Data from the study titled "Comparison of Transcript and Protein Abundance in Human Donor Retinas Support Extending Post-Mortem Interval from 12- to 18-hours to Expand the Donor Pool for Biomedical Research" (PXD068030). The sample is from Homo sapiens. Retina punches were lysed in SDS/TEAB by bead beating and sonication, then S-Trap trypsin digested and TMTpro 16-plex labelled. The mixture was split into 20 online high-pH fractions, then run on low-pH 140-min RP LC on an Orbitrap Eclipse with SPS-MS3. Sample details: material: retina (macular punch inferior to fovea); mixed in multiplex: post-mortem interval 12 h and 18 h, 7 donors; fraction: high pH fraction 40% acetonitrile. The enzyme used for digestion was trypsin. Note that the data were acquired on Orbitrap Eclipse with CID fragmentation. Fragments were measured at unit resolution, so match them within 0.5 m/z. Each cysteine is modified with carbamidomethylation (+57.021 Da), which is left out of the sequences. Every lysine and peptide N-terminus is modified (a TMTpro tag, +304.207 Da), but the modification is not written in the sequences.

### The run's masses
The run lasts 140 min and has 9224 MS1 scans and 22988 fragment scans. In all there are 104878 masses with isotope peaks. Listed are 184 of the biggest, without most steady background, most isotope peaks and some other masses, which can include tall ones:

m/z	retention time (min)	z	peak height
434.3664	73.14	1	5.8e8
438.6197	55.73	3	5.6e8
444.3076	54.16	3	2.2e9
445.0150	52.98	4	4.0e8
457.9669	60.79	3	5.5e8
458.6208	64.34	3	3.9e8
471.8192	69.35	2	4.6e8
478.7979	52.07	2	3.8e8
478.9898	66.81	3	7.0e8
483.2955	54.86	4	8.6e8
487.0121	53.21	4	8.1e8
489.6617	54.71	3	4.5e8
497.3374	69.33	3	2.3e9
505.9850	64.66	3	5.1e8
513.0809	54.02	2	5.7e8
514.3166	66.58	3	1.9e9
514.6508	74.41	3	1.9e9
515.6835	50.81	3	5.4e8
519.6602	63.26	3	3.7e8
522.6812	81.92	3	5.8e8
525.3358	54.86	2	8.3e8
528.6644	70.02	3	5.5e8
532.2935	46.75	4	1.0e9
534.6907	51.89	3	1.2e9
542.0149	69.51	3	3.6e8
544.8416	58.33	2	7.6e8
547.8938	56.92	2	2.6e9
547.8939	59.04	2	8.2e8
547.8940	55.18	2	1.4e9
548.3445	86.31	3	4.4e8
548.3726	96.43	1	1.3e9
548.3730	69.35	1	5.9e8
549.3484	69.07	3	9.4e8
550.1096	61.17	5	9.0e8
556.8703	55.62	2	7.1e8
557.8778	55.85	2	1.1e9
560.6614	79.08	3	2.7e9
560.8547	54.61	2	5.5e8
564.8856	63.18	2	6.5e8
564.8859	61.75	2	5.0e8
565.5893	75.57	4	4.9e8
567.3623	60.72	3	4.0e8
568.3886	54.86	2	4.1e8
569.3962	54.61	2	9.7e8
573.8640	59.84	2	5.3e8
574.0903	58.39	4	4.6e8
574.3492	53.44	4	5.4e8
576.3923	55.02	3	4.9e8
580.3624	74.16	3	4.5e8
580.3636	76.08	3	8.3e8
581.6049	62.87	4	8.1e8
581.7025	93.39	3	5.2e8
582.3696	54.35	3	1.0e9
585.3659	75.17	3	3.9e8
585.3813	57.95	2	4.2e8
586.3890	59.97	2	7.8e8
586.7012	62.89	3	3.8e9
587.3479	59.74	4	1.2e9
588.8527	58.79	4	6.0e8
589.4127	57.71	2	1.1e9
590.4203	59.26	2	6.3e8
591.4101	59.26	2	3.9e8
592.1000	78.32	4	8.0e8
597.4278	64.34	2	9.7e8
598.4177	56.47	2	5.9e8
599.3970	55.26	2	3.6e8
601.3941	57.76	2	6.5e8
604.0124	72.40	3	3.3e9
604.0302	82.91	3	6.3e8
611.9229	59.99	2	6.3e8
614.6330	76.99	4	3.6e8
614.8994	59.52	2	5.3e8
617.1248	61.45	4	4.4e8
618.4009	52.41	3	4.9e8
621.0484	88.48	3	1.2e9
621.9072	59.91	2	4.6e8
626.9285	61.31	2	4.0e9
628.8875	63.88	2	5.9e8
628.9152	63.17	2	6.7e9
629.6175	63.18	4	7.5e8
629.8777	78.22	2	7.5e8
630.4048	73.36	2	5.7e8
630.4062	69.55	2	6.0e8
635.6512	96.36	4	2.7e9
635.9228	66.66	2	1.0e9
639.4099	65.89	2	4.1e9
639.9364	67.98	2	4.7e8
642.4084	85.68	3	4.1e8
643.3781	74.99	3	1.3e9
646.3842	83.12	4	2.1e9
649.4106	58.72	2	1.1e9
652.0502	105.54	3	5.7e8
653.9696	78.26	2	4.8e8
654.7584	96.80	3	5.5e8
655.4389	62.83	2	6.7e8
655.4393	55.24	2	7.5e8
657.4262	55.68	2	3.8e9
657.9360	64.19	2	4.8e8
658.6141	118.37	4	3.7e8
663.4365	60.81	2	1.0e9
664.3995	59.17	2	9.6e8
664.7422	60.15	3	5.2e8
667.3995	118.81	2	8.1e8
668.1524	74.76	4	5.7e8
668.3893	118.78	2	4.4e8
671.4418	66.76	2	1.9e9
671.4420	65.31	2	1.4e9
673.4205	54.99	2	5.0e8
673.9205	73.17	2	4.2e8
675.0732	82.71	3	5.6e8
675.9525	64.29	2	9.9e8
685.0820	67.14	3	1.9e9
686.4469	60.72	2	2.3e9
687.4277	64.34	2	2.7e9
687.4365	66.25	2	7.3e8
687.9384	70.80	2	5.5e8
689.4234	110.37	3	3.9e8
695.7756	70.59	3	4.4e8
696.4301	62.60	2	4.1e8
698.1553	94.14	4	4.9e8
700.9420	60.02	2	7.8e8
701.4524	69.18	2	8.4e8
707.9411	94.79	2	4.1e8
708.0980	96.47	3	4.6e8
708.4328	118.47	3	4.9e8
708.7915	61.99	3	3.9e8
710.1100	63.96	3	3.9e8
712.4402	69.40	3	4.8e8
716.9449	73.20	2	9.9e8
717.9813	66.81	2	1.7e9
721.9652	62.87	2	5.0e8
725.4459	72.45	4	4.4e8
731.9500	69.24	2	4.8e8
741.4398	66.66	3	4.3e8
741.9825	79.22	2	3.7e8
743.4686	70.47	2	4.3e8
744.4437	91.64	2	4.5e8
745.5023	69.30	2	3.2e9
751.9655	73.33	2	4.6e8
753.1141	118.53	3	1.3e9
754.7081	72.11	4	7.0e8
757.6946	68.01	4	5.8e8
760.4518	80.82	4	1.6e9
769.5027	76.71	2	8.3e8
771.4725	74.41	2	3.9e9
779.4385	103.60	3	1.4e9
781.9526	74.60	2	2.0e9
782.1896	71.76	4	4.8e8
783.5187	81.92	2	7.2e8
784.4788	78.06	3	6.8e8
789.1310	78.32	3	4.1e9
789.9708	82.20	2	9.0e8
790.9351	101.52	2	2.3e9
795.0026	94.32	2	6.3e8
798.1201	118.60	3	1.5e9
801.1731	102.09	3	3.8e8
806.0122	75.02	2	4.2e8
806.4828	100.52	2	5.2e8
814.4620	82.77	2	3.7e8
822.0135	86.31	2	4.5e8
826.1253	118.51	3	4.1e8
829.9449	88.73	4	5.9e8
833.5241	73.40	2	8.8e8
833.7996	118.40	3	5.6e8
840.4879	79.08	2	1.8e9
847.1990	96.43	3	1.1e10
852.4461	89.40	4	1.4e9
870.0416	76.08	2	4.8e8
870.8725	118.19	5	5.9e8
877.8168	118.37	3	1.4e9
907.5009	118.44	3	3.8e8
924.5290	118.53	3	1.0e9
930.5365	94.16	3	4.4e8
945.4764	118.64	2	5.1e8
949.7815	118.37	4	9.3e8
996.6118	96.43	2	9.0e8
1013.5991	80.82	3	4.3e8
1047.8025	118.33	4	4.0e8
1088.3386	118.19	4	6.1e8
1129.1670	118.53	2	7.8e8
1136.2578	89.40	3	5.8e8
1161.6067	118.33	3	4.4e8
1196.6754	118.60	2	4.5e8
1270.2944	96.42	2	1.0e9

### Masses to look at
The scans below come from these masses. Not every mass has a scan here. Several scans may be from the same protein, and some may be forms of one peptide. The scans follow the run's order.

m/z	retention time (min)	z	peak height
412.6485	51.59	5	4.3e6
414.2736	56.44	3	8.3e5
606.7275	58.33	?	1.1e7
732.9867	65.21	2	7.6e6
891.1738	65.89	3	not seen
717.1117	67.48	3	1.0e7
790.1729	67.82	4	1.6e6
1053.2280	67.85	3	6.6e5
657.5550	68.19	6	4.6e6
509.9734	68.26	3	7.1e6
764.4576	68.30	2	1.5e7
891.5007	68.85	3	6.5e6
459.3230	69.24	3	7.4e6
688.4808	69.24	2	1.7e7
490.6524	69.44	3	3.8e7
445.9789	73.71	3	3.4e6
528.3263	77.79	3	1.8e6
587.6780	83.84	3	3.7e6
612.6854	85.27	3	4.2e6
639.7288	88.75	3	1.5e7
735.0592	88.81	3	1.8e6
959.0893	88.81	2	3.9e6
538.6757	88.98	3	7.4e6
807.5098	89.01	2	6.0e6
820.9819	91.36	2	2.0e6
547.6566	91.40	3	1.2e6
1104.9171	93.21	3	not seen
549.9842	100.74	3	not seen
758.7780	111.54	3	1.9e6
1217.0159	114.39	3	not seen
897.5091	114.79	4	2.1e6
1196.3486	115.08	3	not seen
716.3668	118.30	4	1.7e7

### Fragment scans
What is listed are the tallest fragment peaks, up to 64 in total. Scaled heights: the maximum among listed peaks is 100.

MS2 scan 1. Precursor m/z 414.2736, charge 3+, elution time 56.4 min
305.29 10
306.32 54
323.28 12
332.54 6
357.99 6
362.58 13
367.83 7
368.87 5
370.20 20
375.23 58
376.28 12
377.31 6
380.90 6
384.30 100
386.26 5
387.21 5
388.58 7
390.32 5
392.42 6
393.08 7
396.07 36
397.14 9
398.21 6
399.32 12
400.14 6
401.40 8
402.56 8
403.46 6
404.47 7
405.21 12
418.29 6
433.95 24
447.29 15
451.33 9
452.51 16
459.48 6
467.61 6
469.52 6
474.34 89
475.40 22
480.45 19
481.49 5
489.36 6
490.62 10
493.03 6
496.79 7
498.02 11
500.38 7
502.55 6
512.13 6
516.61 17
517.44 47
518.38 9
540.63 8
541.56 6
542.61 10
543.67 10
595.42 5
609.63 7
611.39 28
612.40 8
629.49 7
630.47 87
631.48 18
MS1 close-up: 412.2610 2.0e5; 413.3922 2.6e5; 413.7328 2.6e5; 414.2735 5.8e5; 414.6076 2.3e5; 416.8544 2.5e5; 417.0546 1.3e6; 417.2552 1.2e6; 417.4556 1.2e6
Assignments: 306.32 -> y5++ | 375.23 -> y3 | 376.28 -> y3 M+1 | 384.30 -> b4++ | 390.32 -> a1 | 418.29 -> b1 | 433.95 -> b5++ | 474.34 -> y4 | 475.40 -> y4 M+1 | 489.36 -> a2 | 490.62 -> b6++ | 517.44 -> b2 | 518.38 -> b2 M+1 | 611.39 -> y5 | 612.40 -> y5 M+1 | 630.47 -> b3 | 631.48 -> b3 M+1
Match: LVLHVLSR, very high
Protein: F-box/WD repeat-containing protein 9 (FBXW9, Q5XUX1)

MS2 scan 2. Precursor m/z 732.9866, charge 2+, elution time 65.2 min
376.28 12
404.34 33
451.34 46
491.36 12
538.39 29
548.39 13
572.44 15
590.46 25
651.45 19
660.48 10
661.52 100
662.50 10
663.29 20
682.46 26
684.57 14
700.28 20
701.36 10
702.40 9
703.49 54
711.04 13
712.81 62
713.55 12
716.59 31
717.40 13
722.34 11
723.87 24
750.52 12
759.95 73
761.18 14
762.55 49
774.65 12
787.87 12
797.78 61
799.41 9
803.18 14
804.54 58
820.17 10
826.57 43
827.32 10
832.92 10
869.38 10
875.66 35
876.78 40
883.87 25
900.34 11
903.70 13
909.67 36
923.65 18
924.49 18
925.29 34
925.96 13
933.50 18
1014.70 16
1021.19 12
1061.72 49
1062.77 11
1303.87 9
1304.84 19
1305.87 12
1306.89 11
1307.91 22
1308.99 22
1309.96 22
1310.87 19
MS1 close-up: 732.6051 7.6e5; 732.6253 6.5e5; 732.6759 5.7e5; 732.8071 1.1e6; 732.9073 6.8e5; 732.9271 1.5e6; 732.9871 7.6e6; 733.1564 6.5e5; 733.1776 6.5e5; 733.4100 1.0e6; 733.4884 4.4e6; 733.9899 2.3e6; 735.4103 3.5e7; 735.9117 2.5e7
Assignments: 376.28 -> a1 | 404.34 -> b1 | 451.34 -> y1 | 491.36 -> b2 | 572.44 -> b3-H2O | 590.46 -> b3 | 661.52 -> y3 | 662.50 -> y3 M+1 | 703.49 -> b4 | 723.87 -> precursor-H2O++ | 762.55 -> y4 | 804.54 -> b5 | 875.66 -> y5 | 1014.70 -> b7 | 1061.72 -> y7 | 1062.77 -> y7 M+1
Match: VSVLTPLK, very high
Protein: Transmembrane protein 47 (TMEM47, Q9BQJ4)

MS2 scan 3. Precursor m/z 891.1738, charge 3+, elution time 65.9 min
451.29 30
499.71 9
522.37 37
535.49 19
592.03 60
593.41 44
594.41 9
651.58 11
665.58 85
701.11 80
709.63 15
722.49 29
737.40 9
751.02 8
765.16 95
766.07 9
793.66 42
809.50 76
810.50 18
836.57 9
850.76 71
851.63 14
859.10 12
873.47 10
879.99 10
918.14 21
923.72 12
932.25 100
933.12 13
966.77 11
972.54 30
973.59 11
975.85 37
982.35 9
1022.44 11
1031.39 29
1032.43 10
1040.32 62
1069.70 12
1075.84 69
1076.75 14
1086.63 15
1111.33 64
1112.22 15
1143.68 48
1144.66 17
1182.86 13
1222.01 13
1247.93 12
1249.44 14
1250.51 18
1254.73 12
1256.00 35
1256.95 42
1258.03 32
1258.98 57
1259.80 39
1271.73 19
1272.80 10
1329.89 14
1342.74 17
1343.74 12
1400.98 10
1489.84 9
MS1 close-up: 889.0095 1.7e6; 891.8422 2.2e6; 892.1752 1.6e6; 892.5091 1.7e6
Assignments: 451.29 -> y1 | 522.37 -> y2 | 535.49 -> b4++ | 592.03 -> b5++ | 593.41 -> y3 | 594.41 -> y3 M+1 | 665.58 -> b6++ | 701.11 -> b7++ | 709.63 -> a1 | 722.49 -> y4 | 765.16 -> b8++ | 793.66 -> b9++ | 809.50 -> y5 | 810.50 -> y5 M+1 | 850.76 -> b10++ | 932.25 -> b11++ | 966.77 -> b12-H2O++ | 972.54 -> y6 | 973.59 -> y6 M+1 | 975.85 -> b12++ | 1040.32 -> b13++ | 1069.70 -> b4 | 1075.84 -> b14++ | 1086.63 -> y7 | 1111.33 -> b15++ | 1143.68 -> y8 | 1144.66 -> y8 M+1 | 1182.86 -> b5 | 1271.73 -> y9 | 1272.80 -> y9 M+1 | 1329.89 -> b6 | 1342.74 -> y10 | 1343.74 -> y10 M+1 | 1400.98 -> b7 | 1489.84 -> y11
Match: KFNALFAQGNYSEAAK, very high
Protein: Clathrin heavy chain 1 (CLTC, Q00610)

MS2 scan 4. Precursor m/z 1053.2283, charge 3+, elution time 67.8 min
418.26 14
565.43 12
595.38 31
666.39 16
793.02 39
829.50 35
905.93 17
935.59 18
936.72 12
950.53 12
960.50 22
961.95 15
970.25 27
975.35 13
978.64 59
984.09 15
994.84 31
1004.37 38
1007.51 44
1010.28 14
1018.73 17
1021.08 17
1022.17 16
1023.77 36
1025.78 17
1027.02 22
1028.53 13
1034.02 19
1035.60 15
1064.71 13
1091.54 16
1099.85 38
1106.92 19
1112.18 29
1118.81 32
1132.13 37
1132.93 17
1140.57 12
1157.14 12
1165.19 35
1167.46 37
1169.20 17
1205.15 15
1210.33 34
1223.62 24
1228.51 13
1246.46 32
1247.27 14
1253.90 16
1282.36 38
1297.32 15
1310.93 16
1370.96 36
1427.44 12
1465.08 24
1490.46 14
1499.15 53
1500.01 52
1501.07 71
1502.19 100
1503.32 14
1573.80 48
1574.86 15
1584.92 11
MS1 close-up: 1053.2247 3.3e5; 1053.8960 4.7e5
Assignments: 418.26 -> b1 | 565.43 -> b2 | 595.38 -> y3 | 666.39 -> y4 | 793.02 -> b9++ | 829.50 -> y5 | 905.93 -> b11++ | 935.59 -> b6 | 936.72 -> b6 M+1 | 960.50 -> y6 | 970.25 -> b12++ | 1034.02 -> b13++ | 1091.54 -> y7 | 1099.85 -> b14++ | 1112.18 -> y14++ | 1165.19 -> b15++ | 1210.33 -> y16++ | 1246.46 -> b16++ | 1253.90 -> y17++ | 1282.36 -> b17++ | 1297.32 -> y18++ | 1310.93 -> b18++ | 1370.96 -> y19++ | 1573.80 -> y11 | 1574.86 -> y11 M+1 | 1584.92 -> b9
Match: IFSSPVGCKPEQQMMYAGSK, very high
Protein: Glia maturation factor beta (GMFB, P60983) (or a close relative)

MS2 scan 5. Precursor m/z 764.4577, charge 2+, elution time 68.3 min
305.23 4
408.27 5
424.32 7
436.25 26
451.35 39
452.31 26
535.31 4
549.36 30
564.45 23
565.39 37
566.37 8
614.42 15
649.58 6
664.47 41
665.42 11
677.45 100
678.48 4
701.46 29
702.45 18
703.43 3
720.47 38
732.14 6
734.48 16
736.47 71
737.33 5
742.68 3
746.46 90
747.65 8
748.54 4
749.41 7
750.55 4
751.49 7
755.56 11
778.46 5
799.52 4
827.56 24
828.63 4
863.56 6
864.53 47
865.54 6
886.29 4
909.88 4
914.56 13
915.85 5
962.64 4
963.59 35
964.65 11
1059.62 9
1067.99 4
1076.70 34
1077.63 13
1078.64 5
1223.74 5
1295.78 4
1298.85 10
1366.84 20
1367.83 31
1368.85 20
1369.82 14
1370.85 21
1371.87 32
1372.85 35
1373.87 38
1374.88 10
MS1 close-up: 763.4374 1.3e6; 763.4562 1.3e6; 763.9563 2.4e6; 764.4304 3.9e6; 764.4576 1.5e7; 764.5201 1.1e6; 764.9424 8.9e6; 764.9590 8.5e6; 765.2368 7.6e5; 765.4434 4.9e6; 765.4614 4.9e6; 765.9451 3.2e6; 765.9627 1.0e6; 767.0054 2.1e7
Assignments: 424.32 -> a1 | 451.35 -> y1 | 452.31 -> b1 | 565.39 -> b2 | 566.37 -> b2 M+1 | 614.42 -> y2 | 664.47 -> b3 | 665.42 -> b3 M+1 | 701.46 -> y3 | 755.56 -> precursor-H2O++ | 799.52 -> a4 | 827.56 -> b4 | 828.63 -> b4 M+1 | 864.53 -> y4 | 865.54 -> y4 M+1 | 914.56 -> b5 | 963.59 -> y5 | 964.65 -> y5 M+1 | 1059.62 -> b6-H2O or y6-NH3 | 1076.70 -> y6 | 1077.63 -> b6 | 1078.64 -> b6 M+1
Match: FIVYSYK, very high
Protein: Glia maturation factor beta (GMFB, P60983)

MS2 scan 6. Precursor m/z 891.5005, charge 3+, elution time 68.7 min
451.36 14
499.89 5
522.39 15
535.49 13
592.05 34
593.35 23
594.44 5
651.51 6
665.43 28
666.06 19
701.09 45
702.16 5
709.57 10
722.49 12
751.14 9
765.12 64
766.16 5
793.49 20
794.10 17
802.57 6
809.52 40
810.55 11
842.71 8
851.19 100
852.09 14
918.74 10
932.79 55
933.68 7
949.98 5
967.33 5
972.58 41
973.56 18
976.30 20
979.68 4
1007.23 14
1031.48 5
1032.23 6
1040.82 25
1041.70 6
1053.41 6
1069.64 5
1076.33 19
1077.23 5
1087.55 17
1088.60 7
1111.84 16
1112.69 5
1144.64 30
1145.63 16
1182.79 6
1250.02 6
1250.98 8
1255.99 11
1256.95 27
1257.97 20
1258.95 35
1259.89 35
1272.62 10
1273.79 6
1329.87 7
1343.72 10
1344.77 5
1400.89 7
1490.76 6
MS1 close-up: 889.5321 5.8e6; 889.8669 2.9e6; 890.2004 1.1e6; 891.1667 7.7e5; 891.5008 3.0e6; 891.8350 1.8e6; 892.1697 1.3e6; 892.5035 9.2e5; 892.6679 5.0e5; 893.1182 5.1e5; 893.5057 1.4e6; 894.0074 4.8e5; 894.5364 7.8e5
Against scan 3, this peptide measures about 0.98 Da heavier. The peaks in common include scan 3's b13++, b14++, y1, y2, y3, y4, y5 and y6.
Assignments: 451.36 -> y1 | 499.89 -> b3++ | 522.39 -> y2 | 535.49 -> b4++ | 592.05 -> b5++ | 593.35 -> y3 | 594.44 -> y3 M+1 | 665.43 -> b6++ | 701.09 -> b7++ | 709.57 -> a1 | 722.49 -> y4 | 765.12 -> b8++ | 793.49 -> b9++ or y12-H2O++ | 802.57 -> y12++ | 809.52 -> y5 | 810.55 -> y5 M+1 | 851.19 -> b10++ | 932.79 -> b11++ | 972.58 -> y6 | 973.56 -> y6 M+1 | 976.30 -> b12++ | 1040.82 -> b13++ | 1076.33 -> b14++ | 1087.55 -> y7 | 1088.60 -> y7 M+1 | 1111.84 -> b15++ | 1144.64 -> y8 | 1145.63 -> y8 M+1 | 1182.79 -> b5 | 1272.62 -> y9 | 1273.79 -> y9 M+1 | 1329.87 -> b6 | 1343.72 -> y10 | 1344.77 -> y10 M+1 | 1400.89 -> b7 | 1490.76 -> y11
Match: KFNALFAQGN[+0.9840]YSEAAK, very high
Protein: Clathrin heavy chain 1 (CLTC, Q00610)

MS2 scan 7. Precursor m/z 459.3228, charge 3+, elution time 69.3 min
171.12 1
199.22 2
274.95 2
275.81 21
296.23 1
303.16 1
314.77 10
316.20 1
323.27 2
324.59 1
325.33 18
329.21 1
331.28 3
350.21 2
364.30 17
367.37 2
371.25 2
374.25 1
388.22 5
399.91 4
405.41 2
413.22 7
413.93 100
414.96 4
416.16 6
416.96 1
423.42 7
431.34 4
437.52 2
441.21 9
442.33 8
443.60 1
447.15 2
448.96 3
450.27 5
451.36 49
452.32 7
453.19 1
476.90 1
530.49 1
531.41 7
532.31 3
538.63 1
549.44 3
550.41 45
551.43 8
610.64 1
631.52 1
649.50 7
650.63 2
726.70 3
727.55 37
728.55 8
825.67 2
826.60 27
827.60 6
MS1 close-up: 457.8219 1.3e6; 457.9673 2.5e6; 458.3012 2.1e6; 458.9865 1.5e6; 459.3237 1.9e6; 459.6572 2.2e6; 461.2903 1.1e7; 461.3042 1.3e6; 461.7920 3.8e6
Assignments: 275.81 -> y2++ | 314.77 -> b3++ | 325.33 -> y3++ | 364.30 -> b4++ | 413.93 -> b5++ | 423.42 -> y5++ | 451.36 -> y1 | 452.32 -> y1 M+1 | 531.41 -> b2 | 532.31 -> b2 M+1 | 550.41 -> y2 | 551.43 -> y2 M+1 | 649.50 -> y3 | 650.63 -> y3 M+1 | 727.55 -> b4 | 728.55 -> b4 M+1 | 826.60 -> b5 | 827.60 -> b5 M+1
Match: IIPVVVK, high
Protein: N-terminal kinase-like protein (SCYL1, Q96KG9)

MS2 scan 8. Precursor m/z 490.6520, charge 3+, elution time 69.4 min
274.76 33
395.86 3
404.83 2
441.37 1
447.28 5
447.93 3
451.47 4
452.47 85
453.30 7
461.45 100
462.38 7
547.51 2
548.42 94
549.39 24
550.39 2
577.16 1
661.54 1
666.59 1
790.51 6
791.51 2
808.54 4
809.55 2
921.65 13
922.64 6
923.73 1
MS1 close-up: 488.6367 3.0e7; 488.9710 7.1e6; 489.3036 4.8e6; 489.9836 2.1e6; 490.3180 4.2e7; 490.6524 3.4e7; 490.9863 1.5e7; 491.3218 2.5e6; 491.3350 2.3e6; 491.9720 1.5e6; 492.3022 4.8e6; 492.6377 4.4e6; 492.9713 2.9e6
Assignments: 274.76 -> y2++ | 404.83 -> y4++ | 451.47 -> y1 | 452.47 -> b1 | 453.30 -> b1 M+1 | 461.45 -> y5++ | 548.42 -> y2 | 661.54 -> y3 | 808.54 -> y4 | 809.55 -> b4 | 921.65 -> y5 | 922.64 -> b5 | 923.73 -> b5 M+1
Match: FPLFLPK, very high
Protein: Aspartate--tRNA ligase, mitochondrial (DARS2, Q6PI48)

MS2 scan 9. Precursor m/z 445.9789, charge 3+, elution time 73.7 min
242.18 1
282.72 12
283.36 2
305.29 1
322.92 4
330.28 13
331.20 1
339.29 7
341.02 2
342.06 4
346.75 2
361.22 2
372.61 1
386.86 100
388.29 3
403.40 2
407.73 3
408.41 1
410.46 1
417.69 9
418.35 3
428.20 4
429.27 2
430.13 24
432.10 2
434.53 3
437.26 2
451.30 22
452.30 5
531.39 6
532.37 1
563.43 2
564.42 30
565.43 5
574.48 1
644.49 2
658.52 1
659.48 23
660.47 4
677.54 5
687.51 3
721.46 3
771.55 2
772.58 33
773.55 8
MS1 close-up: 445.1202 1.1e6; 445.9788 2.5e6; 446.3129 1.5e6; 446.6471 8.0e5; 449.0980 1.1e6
Assignments: 282.72 -> y2++ | 330.28 -> b4++ | 339.29 -> y3++ | 386.86 -> b5++ | 451.30 -> y1 | 452.30 -> y1 M+1 | 564.42 -> y2 | 565.43 -> y2 M+1 | 659.48 -> b4 | 677.54 -> y3 | 772.58 -> b5 | 773.55 -> b5 M+1
Match: VALALLK, moderate or VALAILK, very low
I/L variants: identical fragment masses.
Protein: Rab GTPase-activating protein 1-like (RABGAP1L, Q5R372) (or a close relative)

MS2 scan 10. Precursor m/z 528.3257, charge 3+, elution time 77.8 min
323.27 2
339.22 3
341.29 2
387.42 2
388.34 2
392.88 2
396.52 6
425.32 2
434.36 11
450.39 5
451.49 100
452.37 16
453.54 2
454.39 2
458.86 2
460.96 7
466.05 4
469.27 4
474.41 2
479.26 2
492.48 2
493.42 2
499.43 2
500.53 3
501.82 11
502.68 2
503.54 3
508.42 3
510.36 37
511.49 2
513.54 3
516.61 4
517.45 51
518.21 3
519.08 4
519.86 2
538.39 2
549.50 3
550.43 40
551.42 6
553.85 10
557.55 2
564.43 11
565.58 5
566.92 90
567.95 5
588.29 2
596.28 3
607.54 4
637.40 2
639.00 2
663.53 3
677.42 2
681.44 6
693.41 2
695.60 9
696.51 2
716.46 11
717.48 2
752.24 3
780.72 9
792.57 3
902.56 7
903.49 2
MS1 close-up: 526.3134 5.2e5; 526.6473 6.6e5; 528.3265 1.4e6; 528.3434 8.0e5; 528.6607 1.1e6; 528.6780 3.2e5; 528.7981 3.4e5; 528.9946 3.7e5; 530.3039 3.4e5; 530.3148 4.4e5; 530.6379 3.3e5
Assignments: 434.36 -> y1-NH3 | 451.49 -> y1 | 452.37 -> y1 M+1 | 460.96 -> y5++ | 510.36 -> b6++ | 517.45 -> y6++ | 550.43 -> b2 | 551.42 -> b2 M+1 | 564.43 -> y2 | 565.58 -> y2 M+1 | 566.92 -> b7++ | 663.53 -> b3 | 792.57 -> b4
Match: MNIERALK, moderate
Protein: SH3 and multiple ankyrin repeat domains protein 2 (SHANK2, Q9UPX8), if the peptide is right

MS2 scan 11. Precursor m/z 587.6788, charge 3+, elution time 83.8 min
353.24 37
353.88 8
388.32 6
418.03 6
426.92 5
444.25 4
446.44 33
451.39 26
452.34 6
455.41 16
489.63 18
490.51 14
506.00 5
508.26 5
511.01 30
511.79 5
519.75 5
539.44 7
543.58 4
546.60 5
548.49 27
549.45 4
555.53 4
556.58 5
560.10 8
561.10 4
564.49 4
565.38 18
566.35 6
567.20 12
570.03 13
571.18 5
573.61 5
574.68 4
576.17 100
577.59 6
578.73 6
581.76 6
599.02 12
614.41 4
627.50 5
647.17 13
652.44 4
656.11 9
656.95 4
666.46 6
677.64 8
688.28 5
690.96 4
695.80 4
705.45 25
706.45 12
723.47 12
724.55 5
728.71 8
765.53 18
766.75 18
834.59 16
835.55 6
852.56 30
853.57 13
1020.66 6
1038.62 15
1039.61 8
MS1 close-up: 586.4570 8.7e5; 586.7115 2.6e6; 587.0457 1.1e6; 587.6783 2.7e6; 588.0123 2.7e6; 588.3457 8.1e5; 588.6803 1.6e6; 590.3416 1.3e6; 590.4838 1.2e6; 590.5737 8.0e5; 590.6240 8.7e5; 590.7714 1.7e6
Assignments: 426.92 -> b5++ | 446.44 -> y5-H2O++ | 451.39 -> y1 | 452.34 -> y1 M+1 | 455.41 -> y5++ | 511.01 -> b6-H2O++ | 548.49 -> b7++ | 555.53 -> y7++ | 565.38 -> y2 | 566.35 -> y2 M+1 | 599.02 -> b8++ | 652.44 -> b3 | 656.11 -> b9++ | 666.46 -> y3 | 705.45 -> y4-H2O | 723.47 -> y4 | 724.55 -> y4 M+1 | 765.53 -> b4 | 852.56 -> b5 | 853.57 -> b5 M+1 | 1020.66 -> b6-H2O | 1038.62 -> b6 | 1039.61 -> b6 M+1
Match: LSFLSWGTNK, very high
Protein: Rhophilin-2 (RHPN2, Q8IUC4) (or a close relative)

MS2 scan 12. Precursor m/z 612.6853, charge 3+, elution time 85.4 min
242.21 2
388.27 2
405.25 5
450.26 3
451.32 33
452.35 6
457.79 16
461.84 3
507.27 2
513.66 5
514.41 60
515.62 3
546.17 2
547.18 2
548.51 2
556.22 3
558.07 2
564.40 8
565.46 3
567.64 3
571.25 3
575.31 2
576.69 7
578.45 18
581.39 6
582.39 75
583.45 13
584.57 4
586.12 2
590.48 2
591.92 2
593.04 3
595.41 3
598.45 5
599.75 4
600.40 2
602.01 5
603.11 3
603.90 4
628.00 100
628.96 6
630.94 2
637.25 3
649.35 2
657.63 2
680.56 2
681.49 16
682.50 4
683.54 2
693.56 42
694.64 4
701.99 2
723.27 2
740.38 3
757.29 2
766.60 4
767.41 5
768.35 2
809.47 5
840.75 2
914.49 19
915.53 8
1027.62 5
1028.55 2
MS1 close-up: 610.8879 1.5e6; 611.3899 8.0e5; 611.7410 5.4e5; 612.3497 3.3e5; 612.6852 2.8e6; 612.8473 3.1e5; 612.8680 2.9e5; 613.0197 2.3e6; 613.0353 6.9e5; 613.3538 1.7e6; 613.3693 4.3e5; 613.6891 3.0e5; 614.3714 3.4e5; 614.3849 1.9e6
Assignments: 451.32 -> y1 | 452.35 -> y1 M+1 | 457.79 -> b5++ | 461.84 -> y5++ | 507.27 -> b2 | 514.41 -> b6++ | 564.40 -> y2-H2O | 565.46 -> y2-H2O M+1 | 578.45 -> b7++ | 582.39 -> y2 | 583.45 -> y2 M+1 | 628.00 -> b8++ | 681.49 -> y3 | 682.50 -> y3 M+1 | 693.56 -> b9++ | 767.41 -> b4 | 768.35 -> b4 M+1 | 809.47 -> y4 | 914.49 -> b5 | 915.53 -> b5 M+1 | 1027.62 -> b6 | 1028.55 -> b6 M+1
Match: AMPYFIQVMK, very high
Protein: Clathrin heavy chain 1 (CLTC, Q00610)

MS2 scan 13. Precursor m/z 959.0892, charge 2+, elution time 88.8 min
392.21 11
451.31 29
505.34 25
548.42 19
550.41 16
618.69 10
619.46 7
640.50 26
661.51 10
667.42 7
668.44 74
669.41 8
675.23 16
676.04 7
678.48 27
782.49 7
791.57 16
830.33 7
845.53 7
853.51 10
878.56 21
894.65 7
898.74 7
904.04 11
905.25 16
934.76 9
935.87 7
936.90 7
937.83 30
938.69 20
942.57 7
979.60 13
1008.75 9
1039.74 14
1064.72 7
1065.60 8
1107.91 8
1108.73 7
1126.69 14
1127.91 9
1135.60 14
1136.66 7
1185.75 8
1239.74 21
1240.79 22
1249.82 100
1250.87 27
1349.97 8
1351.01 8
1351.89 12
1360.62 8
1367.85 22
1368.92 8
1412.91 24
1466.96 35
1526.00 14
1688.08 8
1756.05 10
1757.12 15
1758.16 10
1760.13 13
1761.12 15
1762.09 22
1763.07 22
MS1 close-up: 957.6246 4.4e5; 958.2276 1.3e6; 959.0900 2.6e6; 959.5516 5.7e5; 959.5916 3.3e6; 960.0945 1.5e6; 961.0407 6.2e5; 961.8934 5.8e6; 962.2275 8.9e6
Assignments: 392.21 -> b1 | 451.31 -> y1 | 505.34 -> b2 | 550.41 -> y2 | 640.50 -> a3 | 661.51 -> y3-NH3 | 668.44 -> b3 | 669.41 -> b3 M+1 | 678.48 -> y3 | 791.57 -> y4 | 878.56 -> b5 | 979.60 -> b6 | 1039.74 -> y6 | 1126.69 -> b7 | 1239.74 -> b8 | 1249.82 -> y8 | 1250.87 -> y8 M+1 | 1349.97 -> b9-H2O | 1367.85 -> b9 | 1368.92 -> b9 M+1 | 1412.91 -> y9 | 1466.96 -> b10 | 1526.00 -> y10
Match: SLYPLTFIQVK, very high
Protein: Beta-galactosidase (GLB1, P16278)

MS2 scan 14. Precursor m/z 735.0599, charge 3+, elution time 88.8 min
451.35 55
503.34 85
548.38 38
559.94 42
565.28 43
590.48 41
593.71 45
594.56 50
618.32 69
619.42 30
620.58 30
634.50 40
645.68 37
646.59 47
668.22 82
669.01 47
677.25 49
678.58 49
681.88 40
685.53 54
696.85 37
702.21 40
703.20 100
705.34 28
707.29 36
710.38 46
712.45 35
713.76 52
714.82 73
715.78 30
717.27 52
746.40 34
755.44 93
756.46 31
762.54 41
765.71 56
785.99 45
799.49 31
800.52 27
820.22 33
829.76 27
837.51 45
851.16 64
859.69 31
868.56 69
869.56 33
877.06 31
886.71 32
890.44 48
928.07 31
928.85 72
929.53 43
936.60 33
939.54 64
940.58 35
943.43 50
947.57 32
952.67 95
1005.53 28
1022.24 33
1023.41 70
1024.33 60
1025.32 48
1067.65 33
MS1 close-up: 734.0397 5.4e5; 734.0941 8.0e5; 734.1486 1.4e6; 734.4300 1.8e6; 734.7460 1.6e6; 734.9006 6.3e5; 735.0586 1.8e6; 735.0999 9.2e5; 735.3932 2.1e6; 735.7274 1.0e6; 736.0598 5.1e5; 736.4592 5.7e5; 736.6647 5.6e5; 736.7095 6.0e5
Assignments: 503.34 -> y5 | 590.48 -> b2 | 618.32 -> y6 | 619.42 -> y6 M+1 | 634.50 -> y12++ | 755.44 -> y7 | 756.46 -> y7 M+1 | 837.51 -> b4 | 851.16 -> b12++ | 868.56 -> y8 | 869.56 -> y8 M+1 | 886.71 -> b13++ | 936.60 -> b5 | 939.54 -> y9 | 940.58 -> y9 M+1 | 1005.53 -> b6-H2O | 1067.65 -> y10
Match: WVSCVSLQALHDALSGR, very high
Protein: Protein argonaute-2 (AGO2, Q9UKV8)

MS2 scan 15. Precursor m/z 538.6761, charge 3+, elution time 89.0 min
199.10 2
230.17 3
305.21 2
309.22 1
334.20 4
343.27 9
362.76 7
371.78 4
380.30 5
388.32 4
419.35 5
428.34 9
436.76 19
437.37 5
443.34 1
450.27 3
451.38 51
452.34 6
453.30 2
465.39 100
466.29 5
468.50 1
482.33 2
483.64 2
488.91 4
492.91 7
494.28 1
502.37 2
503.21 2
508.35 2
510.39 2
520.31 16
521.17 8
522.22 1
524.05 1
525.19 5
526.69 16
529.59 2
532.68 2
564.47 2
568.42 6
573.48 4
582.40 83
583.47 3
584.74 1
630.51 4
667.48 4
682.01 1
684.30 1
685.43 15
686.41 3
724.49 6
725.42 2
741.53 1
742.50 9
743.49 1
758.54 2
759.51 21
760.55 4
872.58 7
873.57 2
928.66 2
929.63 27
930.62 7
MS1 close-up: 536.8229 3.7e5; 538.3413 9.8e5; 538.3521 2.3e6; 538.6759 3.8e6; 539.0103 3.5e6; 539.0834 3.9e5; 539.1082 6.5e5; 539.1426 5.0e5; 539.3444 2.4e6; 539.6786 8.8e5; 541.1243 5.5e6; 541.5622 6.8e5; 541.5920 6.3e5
Assignments: 343.27 -> y3++ | 362.76 -> y4-H2O++ | 380.30 -> b4++ | 428.34 -> y5++ | 436.76 -> b5++ | 451.38 -> y1 | 452.34 -> y1 M+1 | 465.39 -> b6++ | 492.91 -> y6++ | 520.31 -> y2-H2O | 573.48 -> b8-H2O++ | 582.40 -> b8++ | 630.51 -> b3 | 667.48 -> y3-H2O | 685.43 -> y3 | 686.41 -> y3 M+1 | 724.49 -> y4-H2O | 725.42 -> y4-H2O M+1 | 742.50 -> y4 | 743.49 -> y4 M+1 | 759.51 -> b4 | 760.55 -> b4 M+1 | 872.58 -> b5 | 873.57 -> b5 M+1 | 929.63 -> b6 | 930.62 -> b6 M+1
Match: LLVELGFSK, very high
Protein: Ribonucleoside-diphosphate reductase subunit M2 B (RRM2B, Q7LG56)

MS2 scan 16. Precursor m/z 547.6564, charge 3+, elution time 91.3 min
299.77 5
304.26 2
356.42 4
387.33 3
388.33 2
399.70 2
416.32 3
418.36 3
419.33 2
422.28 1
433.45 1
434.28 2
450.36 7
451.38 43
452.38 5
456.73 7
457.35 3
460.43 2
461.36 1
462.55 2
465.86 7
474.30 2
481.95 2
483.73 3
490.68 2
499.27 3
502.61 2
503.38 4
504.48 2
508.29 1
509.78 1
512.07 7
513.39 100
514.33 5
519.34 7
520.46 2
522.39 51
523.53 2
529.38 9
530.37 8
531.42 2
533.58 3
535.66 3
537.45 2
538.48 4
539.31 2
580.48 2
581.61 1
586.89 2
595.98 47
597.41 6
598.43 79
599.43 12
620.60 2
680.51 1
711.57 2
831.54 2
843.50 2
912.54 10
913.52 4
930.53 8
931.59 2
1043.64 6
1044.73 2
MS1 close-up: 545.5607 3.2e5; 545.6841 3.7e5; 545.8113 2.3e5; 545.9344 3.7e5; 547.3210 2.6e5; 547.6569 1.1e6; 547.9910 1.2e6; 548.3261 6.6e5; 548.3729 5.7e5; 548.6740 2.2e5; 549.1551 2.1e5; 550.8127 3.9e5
Assignments: 399.70 -> y4++ | 451.38 -> y1 | 452.38 -> y1 M+1 | 465.86 -> b5++ | 513.39 -> b6-H2O++ | 522.39 -> b6++ | 595.98 -> b7++ | 598.43 -> y2 | 599.43 -> y2 M+1 | 843.50 -> b4 | 912.54 -> b5-H2O | 913.52 -> b5-H2O M+1 | 930.53 -> b5 | 931.59 -> b5 M+1 | 1043.64 -> b6 | 1044.73 -> b6 M+1
Match: YLDFSLFK, very high
Protein: Monocarboxylate transporter 2 (SLC16A7, O60669)

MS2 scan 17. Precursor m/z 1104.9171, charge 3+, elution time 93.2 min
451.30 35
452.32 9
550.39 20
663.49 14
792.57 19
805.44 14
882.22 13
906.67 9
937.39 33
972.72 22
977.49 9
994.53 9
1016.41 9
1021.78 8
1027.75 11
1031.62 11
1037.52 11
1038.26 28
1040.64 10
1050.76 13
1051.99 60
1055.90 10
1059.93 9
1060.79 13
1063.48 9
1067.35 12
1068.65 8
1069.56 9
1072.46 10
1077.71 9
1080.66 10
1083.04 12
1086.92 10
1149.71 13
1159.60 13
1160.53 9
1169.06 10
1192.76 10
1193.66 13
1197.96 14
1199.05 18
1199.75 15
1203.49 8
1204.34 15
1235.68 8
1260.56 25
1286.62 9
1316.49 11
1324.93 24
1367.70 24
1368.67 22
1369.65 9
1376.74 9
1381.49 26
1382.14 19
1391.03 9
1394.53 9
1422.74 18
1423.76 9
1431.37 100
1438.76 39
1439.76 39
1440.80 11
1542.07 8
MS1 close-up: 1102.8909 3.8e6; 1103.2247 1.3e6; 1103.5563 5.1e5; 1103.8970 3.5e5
Assignments: -
Match: no reliable match

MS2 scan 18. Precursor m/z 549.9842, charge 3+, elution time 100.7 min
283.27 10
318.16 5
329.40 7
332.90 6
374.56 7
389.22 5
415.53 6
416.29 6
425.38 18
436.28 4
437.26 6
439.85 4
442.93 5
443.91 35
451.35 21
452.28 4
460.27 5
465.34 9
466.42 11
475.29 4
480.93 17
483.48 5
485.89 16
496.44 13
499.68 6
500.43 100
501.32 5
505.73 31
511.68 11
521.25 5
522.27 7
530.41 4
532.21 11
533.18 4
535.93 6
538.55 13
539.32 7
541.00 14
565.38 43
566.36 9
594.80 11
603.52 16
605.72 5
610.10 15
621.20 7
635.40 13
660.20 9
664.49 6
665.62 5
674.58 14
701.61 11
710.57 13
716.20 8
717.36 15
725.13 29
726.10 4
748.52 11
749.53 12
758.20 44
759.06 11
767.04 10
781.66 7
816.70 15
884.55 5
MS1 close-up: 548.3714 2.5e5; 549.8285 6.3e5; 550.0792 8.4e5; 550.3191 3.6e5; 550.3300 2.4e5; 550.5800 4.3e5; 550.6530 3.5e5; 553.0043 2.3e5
Assignments: 389.22 -> y3 | 460.27 -> y4 | 485.89 -> b6-H2O++ | 594.80 -> b8++ | 660.20 -> y6 | 717.36 -> y7 or b3 | 749.53 -> b11-H2O++ | 758.20 -> b11++
Match: WLLLTGISAQQN, very low or CVGQIERRGLR, very low
The evidence is split between these peptides.
Protein: Clathrin heavy chain 1 (CLTC, Q00610), if the peptide is right

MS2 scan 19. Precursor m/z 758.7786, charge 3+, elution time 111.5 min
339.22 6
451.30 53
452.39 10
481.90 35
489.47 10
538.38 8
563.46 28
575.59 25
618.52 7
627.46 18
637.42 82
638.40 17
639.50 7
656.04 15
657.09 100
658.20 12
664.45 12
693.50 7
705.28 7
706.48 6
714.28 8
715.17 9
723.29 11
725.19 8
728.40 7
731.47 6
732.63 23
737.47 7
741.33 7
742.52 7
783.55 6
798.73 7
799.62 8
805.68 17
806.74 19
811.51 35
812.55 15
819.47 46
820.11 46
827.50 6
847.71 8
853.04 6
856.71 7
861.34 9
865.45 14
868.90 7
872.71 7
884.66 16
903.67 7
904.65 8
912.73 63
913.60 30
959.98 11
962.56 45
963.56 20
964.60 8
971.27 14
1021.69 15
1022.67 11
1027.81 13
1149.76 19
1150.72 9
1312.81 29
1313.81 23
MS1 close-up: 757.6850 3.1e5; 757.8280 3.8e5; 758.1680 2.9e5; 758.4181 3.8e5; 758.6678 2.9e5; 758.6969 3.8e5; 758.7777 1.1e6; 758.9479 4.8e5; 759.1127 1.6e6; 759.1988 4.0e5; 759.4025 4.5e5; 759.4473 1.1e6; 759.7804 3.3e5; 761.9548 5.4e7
Assignments: 451.30 -> y1 | 481.90 -> y5++ | 563.46 -> y6++ | 575.59 -> b7++ | 618.52 -> y7-H2O++ | 627.46 -> y7++ | 637.42 -> y2 | 638.40 -> y2 M+1 | 657.09 -> b8++ | 664.45 -> b3 | 705.28 -> b9++ | 732.63 -> y9++ | 783.55 -> a4 | 811.51 -> b4 | 812.55 -> b4 M+1 | 819.47 -> b11++ | 865.45 -> y4 | 912.73 -> b12++ | 962.56 -> y5 | 963.56 -> y5 M+1 | 1021.69 -> b6 | 1022.67 -> b6 M+1 | 1149.76 -> b7 | 1150.72 -> b7 M+1 | 1312.81 -> b8 | 1313.81 -> b8 M+1
Match: FVIFPIQYPDIWK, very high
Protein: Ribonucleoside-diphosphate reductase subunit M2 B (RRM2B, Q7LG56)

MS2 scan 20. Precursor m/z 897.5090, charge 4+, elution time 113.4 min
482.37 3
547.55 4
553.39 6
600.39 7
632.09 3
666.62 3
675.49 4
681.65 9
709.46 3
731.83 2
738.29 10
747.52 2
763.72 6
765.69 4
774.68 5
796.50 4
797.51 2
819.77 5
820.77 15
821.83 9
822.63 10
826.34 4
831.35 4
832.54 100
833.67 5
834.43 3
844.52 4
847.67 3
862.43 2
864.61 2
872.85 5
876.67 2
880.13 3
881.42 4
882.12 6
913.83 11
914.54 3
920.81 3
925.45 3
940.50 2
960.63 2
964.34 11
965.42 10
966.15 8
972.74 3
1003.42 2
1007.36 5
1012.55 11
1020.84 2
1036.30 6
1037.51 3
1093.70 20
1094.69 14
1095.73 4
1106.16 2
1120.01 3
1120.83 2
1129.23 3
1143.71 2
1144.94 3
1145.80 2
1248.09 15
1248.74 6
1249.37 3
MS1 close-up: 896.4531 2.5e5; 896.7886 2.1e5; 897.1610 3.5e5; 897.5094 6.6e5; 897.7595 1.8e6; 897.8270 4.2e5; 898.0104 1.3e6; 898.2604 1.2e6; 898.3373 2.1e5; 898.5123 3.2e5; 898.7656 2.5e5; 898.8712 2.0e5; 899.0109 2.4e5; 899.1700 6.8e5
Assignments: 482.37 -> y4 | 553.39 -> y5 | 709.46 -> y7 | 796.50 -> y8 | 797.51 -> y8 M+1 | 820.77 -> y13++ | 913.83 -> y14++ | 964.34 -> y15++ | 1093.70 -> y11 | 1094.69 -> y11 M+1 | 1248.09 -> b16++
Match: LGDLWTLDIDTLTWNKPSLSGVAPLPR, high
Protein: Host cell factor 1 (HCFC1, P51610)

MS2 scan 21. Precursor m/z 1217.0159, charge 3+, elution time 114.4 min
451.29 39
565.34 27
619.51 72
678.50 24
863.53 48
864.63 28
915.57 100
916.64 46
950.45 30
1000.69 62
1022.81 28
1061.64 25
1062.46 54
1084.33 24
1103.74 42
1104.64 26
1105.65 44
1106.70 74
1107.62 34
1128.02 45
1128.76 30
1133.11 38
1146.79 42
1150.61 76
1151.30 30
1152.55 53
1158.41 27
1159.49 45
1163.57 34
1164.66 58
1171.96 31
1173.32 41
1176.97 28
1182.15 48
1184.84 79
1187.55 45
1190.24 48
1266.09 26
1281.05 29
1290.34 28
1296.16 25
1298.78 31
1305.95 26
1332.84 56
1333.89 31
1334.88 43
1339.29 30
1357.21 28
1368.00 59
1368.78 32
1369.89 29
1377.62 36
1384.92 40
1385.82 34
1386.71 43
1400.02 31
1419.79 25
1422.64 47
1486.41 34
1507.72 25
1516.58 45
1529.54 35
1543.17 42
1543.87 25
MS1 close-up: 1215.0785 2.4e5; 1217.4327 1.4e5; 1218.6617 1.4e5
Assignments: 451.29 -> y1 | 565.34 -> y2 | 619.51 -> b3 | 678.50 -> y3 | 863.53 -> y5 | 864.63 -> y5 M+1 | 915.57 -> b6 | 916.64 -> b6 M+1 | 1000.69 -> b16++ | 1084.33 -> y16++ | 1106.70 -> y7 | 1107.62 -> y7 M+1 | 1133.11 -> y17++ | 1159.49 -> b19++ | 1298.78 -> b10 | 1332.84 -> y9 | 1333.89 -> y9 M+1 | 1368.00 -> y22++ | 1384.92 -> b23-H2O++ | 1422.64 -> b24++ | 1486.41 -> b25++ | 1543.17 -> b26++
Match: QSVPAQPGQTSPLLQYFGILLDQGQLNK, high
Protein: Clathrin heavy chain 1 (CLTC, Q00610)

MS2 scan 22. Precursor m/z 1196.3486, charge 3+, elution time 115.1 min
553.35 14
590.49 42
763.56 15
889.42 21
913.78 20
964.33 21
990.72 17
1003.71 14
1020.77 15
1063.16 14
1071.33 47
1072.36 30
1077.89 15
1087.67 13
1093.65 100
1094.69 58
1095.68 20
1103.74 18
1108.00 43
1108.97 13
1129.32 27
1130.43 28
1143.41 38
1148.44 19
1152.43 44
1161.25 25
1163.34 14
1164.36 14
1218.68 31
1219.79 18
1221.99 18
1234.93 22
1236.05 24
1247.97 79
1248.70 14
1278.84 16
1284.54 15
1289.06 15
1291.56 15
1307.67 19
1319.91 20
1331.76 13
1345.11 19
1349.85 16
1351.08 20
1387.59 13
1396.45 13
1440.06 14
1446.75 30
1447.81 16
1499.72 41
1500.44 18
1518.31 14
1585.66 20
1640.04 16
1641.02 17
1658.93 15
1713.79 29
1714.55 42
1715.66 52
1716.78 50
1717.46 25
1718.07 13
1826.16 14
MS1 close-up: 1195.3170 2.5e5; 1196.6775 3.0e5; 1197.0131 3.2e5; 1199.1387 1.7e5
The same neutral mass as scan 20, in a different charge state, but 2 min later. Recurring here: that scan's b16++, y5, y11, y14++ and y15++.
Assignments: 553.35 -> y5 | 590.49 -> b3 | 763.56 -> y12++ | 889.42 -> b5 | 913.78 -> y14++ | 964.33 -> y15++ | 990.72 -> b6 | 1020.77 -> y16++ | 1071.33 -> y17++ | 1093.65 -> y11 | 1094.69 -> y11 M+1 | 1103.74 -> b7 | 1218.68 -> b8 | 1219.79 -> b8 M+1 | 1247.97 -> b16++ | 1331.76 -> b9 | 1349.85 -> y22++ | 1396.45 -> b19++ | 1440.06 -> b20++ | 1446.75 -> b10 | 1447.81 -> b10 M+1 | 1499.72 -> y24++ | 1518.31 -> b22++ | 1585.66 -> y26++ | 1640.04 -> y13 | 1641.02 -> y13 M+1 | 1826.16 -> y14
Match: LGDLWTLDIDTLTWNKPSLSGVAPLPR, very high
Protein: Host cell factor 1 (HCFC1, P51610)

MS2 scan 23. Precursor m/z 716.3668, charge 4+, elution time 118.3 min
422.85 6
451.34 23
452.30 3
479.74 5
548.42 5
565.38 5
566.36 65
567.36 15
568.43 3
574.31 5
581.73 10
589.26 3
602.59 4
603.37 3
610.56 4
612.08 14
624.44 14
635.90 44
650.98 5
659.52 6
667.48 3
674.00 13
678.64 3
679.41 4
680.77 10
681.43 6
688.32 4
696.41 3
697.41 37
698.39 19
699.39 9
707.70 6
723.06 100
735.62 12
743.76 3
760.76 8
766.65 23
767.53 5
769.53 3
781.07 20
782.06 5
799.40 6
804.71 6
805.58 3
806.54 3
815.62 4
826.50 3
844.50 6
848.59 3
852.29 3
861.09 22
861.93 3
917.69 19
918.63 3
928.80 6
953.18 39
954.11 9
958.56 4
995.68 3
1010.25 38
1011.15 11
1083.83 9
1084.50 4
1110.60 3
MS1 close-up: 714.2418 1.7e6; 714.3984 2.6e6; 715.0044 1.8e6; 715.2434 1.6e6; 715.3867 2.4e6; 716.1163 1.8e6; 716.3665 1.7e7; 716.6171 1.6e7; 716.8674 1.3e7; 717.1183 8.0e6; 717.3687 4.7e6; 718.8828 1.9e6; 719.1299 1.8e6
Assignments: 451.34 -> y1 | 452.30 -> y1 M+1 | 566.36 -> y2 | 567.36 -> y2 M+1 | 624.44 -> b9++ | 679.41 -> y3-H2O | 680.77 -> b10++ | 697.41 -> y3 | 698.39 -> y3 M+1 | 735.62 -> b5 | 781.07 -> b12++ | 826.50 -> y4-H2O | 844.50 -> y4 | 848.59 -> b6 | 861.09 -> b13++ | 917.69 -> b14++ | 953.18 -> b15++ | 958.56 -> y5 | 995.68 -> b7 | 1010.25 -> b16++ | 1083.83 -> b17++ | 1110.60 -> b8
Match: GSGTQLFDHIAECLANFMDK, very high
Protein: Hexokinase-2 (HK2, P52789)

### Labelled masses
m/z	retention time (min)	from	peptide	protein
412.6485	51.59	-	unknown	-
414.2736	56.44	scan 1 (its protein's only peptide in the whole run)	LVLHVLSR	FBXW9 (rests on one peptide)
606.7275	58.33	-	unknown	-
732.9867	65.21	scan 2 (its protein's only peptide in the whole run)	VSVLTPLK	TMEM47 (rests on one peptide)
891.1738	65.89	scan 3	KFNALFAQGNYSEAAK	CLTC
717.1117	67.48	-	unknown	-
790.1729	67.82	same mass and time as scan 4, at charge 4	IFSSPVGCKPEQQMMYAGSK	GMFB (or a close relative)
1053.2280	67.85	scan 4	IFSSPVGCKPEQQMMYAGSK	GMFB (or a close relative)
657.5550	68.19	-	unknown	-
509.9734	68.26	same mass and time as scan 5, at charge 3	FIVYSYK	GMFB
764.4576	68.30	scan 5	FIVYSYK	GMFB
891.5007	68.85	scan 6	KFNALFAQGN[+0.9840]YSEAAK	CLTC
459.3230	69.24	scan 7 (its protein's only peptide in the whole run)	IIPVVVK	SCYL1 (rests on one peptide)
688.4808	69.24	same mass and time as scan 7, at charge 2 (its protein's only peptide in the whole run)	IIPVVVK	SCYL1 (rests on one peptide)
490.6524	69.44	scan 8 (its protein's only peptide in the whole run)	FPLFLPK	DARS2 (rests on one peptide)
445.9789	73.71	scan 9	VALALLK (I or L uncertain)	RABGAP1L (or a close relative)
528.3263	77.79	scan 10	MNIERALK (uncertain)	SHANK2, if the peptide is right
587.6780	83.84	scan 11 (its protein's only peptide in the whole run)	LSFLSWGTNK	RHPN2 (or a close relative) (rests on one peptide)
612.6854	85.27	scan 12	AMPYFIQVMK	CLTC
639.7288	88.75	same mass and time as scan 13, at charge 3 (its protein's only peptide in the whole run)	SLYPLTFIQVK	GLB1 (rests on one peptide)
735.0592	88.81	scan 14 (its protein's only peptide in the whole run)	WVSCVSLQALHDALSGR	AGO2 (rests on one peptide)
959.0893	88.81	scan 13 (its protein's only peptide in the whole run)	SLYPLTFIQVK	GLB1 (rests on one peptide)
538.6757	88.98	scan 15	LLVELGFSK	RRM2B
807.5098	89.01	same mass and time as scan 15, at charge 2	LLVELGFSK	RRM2B
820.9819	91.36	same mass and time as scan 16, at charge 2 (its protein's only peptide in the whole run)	YLDFSLFK	SLC16A7 (rests on one peptide)
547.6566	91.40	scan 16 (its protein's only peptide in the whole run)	YLDFSLFK	SLC16A7 (rests on one peptide)
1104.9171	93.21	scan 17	unknown	-
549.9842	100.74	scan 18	WLLLTGISAQQN (only a guess)	CLTC, if the peptide is right
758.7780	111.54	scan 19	FVIFPIQYPDIWK	RRM2B
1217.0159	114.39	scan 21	QSVPAQPGQTSPLLQYFGILLDQGQLNK	CLTC
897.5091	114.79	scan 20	LGDLWTLDIDTLTWNKPSLSGVAPLPR	HCFC1
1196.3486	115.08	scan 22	LGDLWTLDIDTLTWNKPSLSGVAPLPR	HCFC1
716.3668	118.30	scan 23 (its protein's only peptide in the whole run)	GSGTQLFDHIAECLANFMDK	HK2 (rests on one peptide)

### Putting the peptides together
- Scans 3, 6, 12 and 21: 3 peptides of Clathrin heavy chain 1 (CLTC, Q00610). These scans cover residues 367-382, 402-429 and 1595-1604 of its 1675 residues. Scan 18 may belong here too.
- Scans 4 and 5: 2 peptides of Glia maturation factor beta (GMFB, P60983). These scans cover residues 68-74 and 89-108 of its 142 residues. 1 of the peptides could also come from a close relative.
- Scans 15 and 19: 2 peptides of Ribonucleoside-diphosphate reductase subunit M2 B (RRM2B, Q7LG56). These scans cover residues 42-54 and 293-301 of its 351 residues.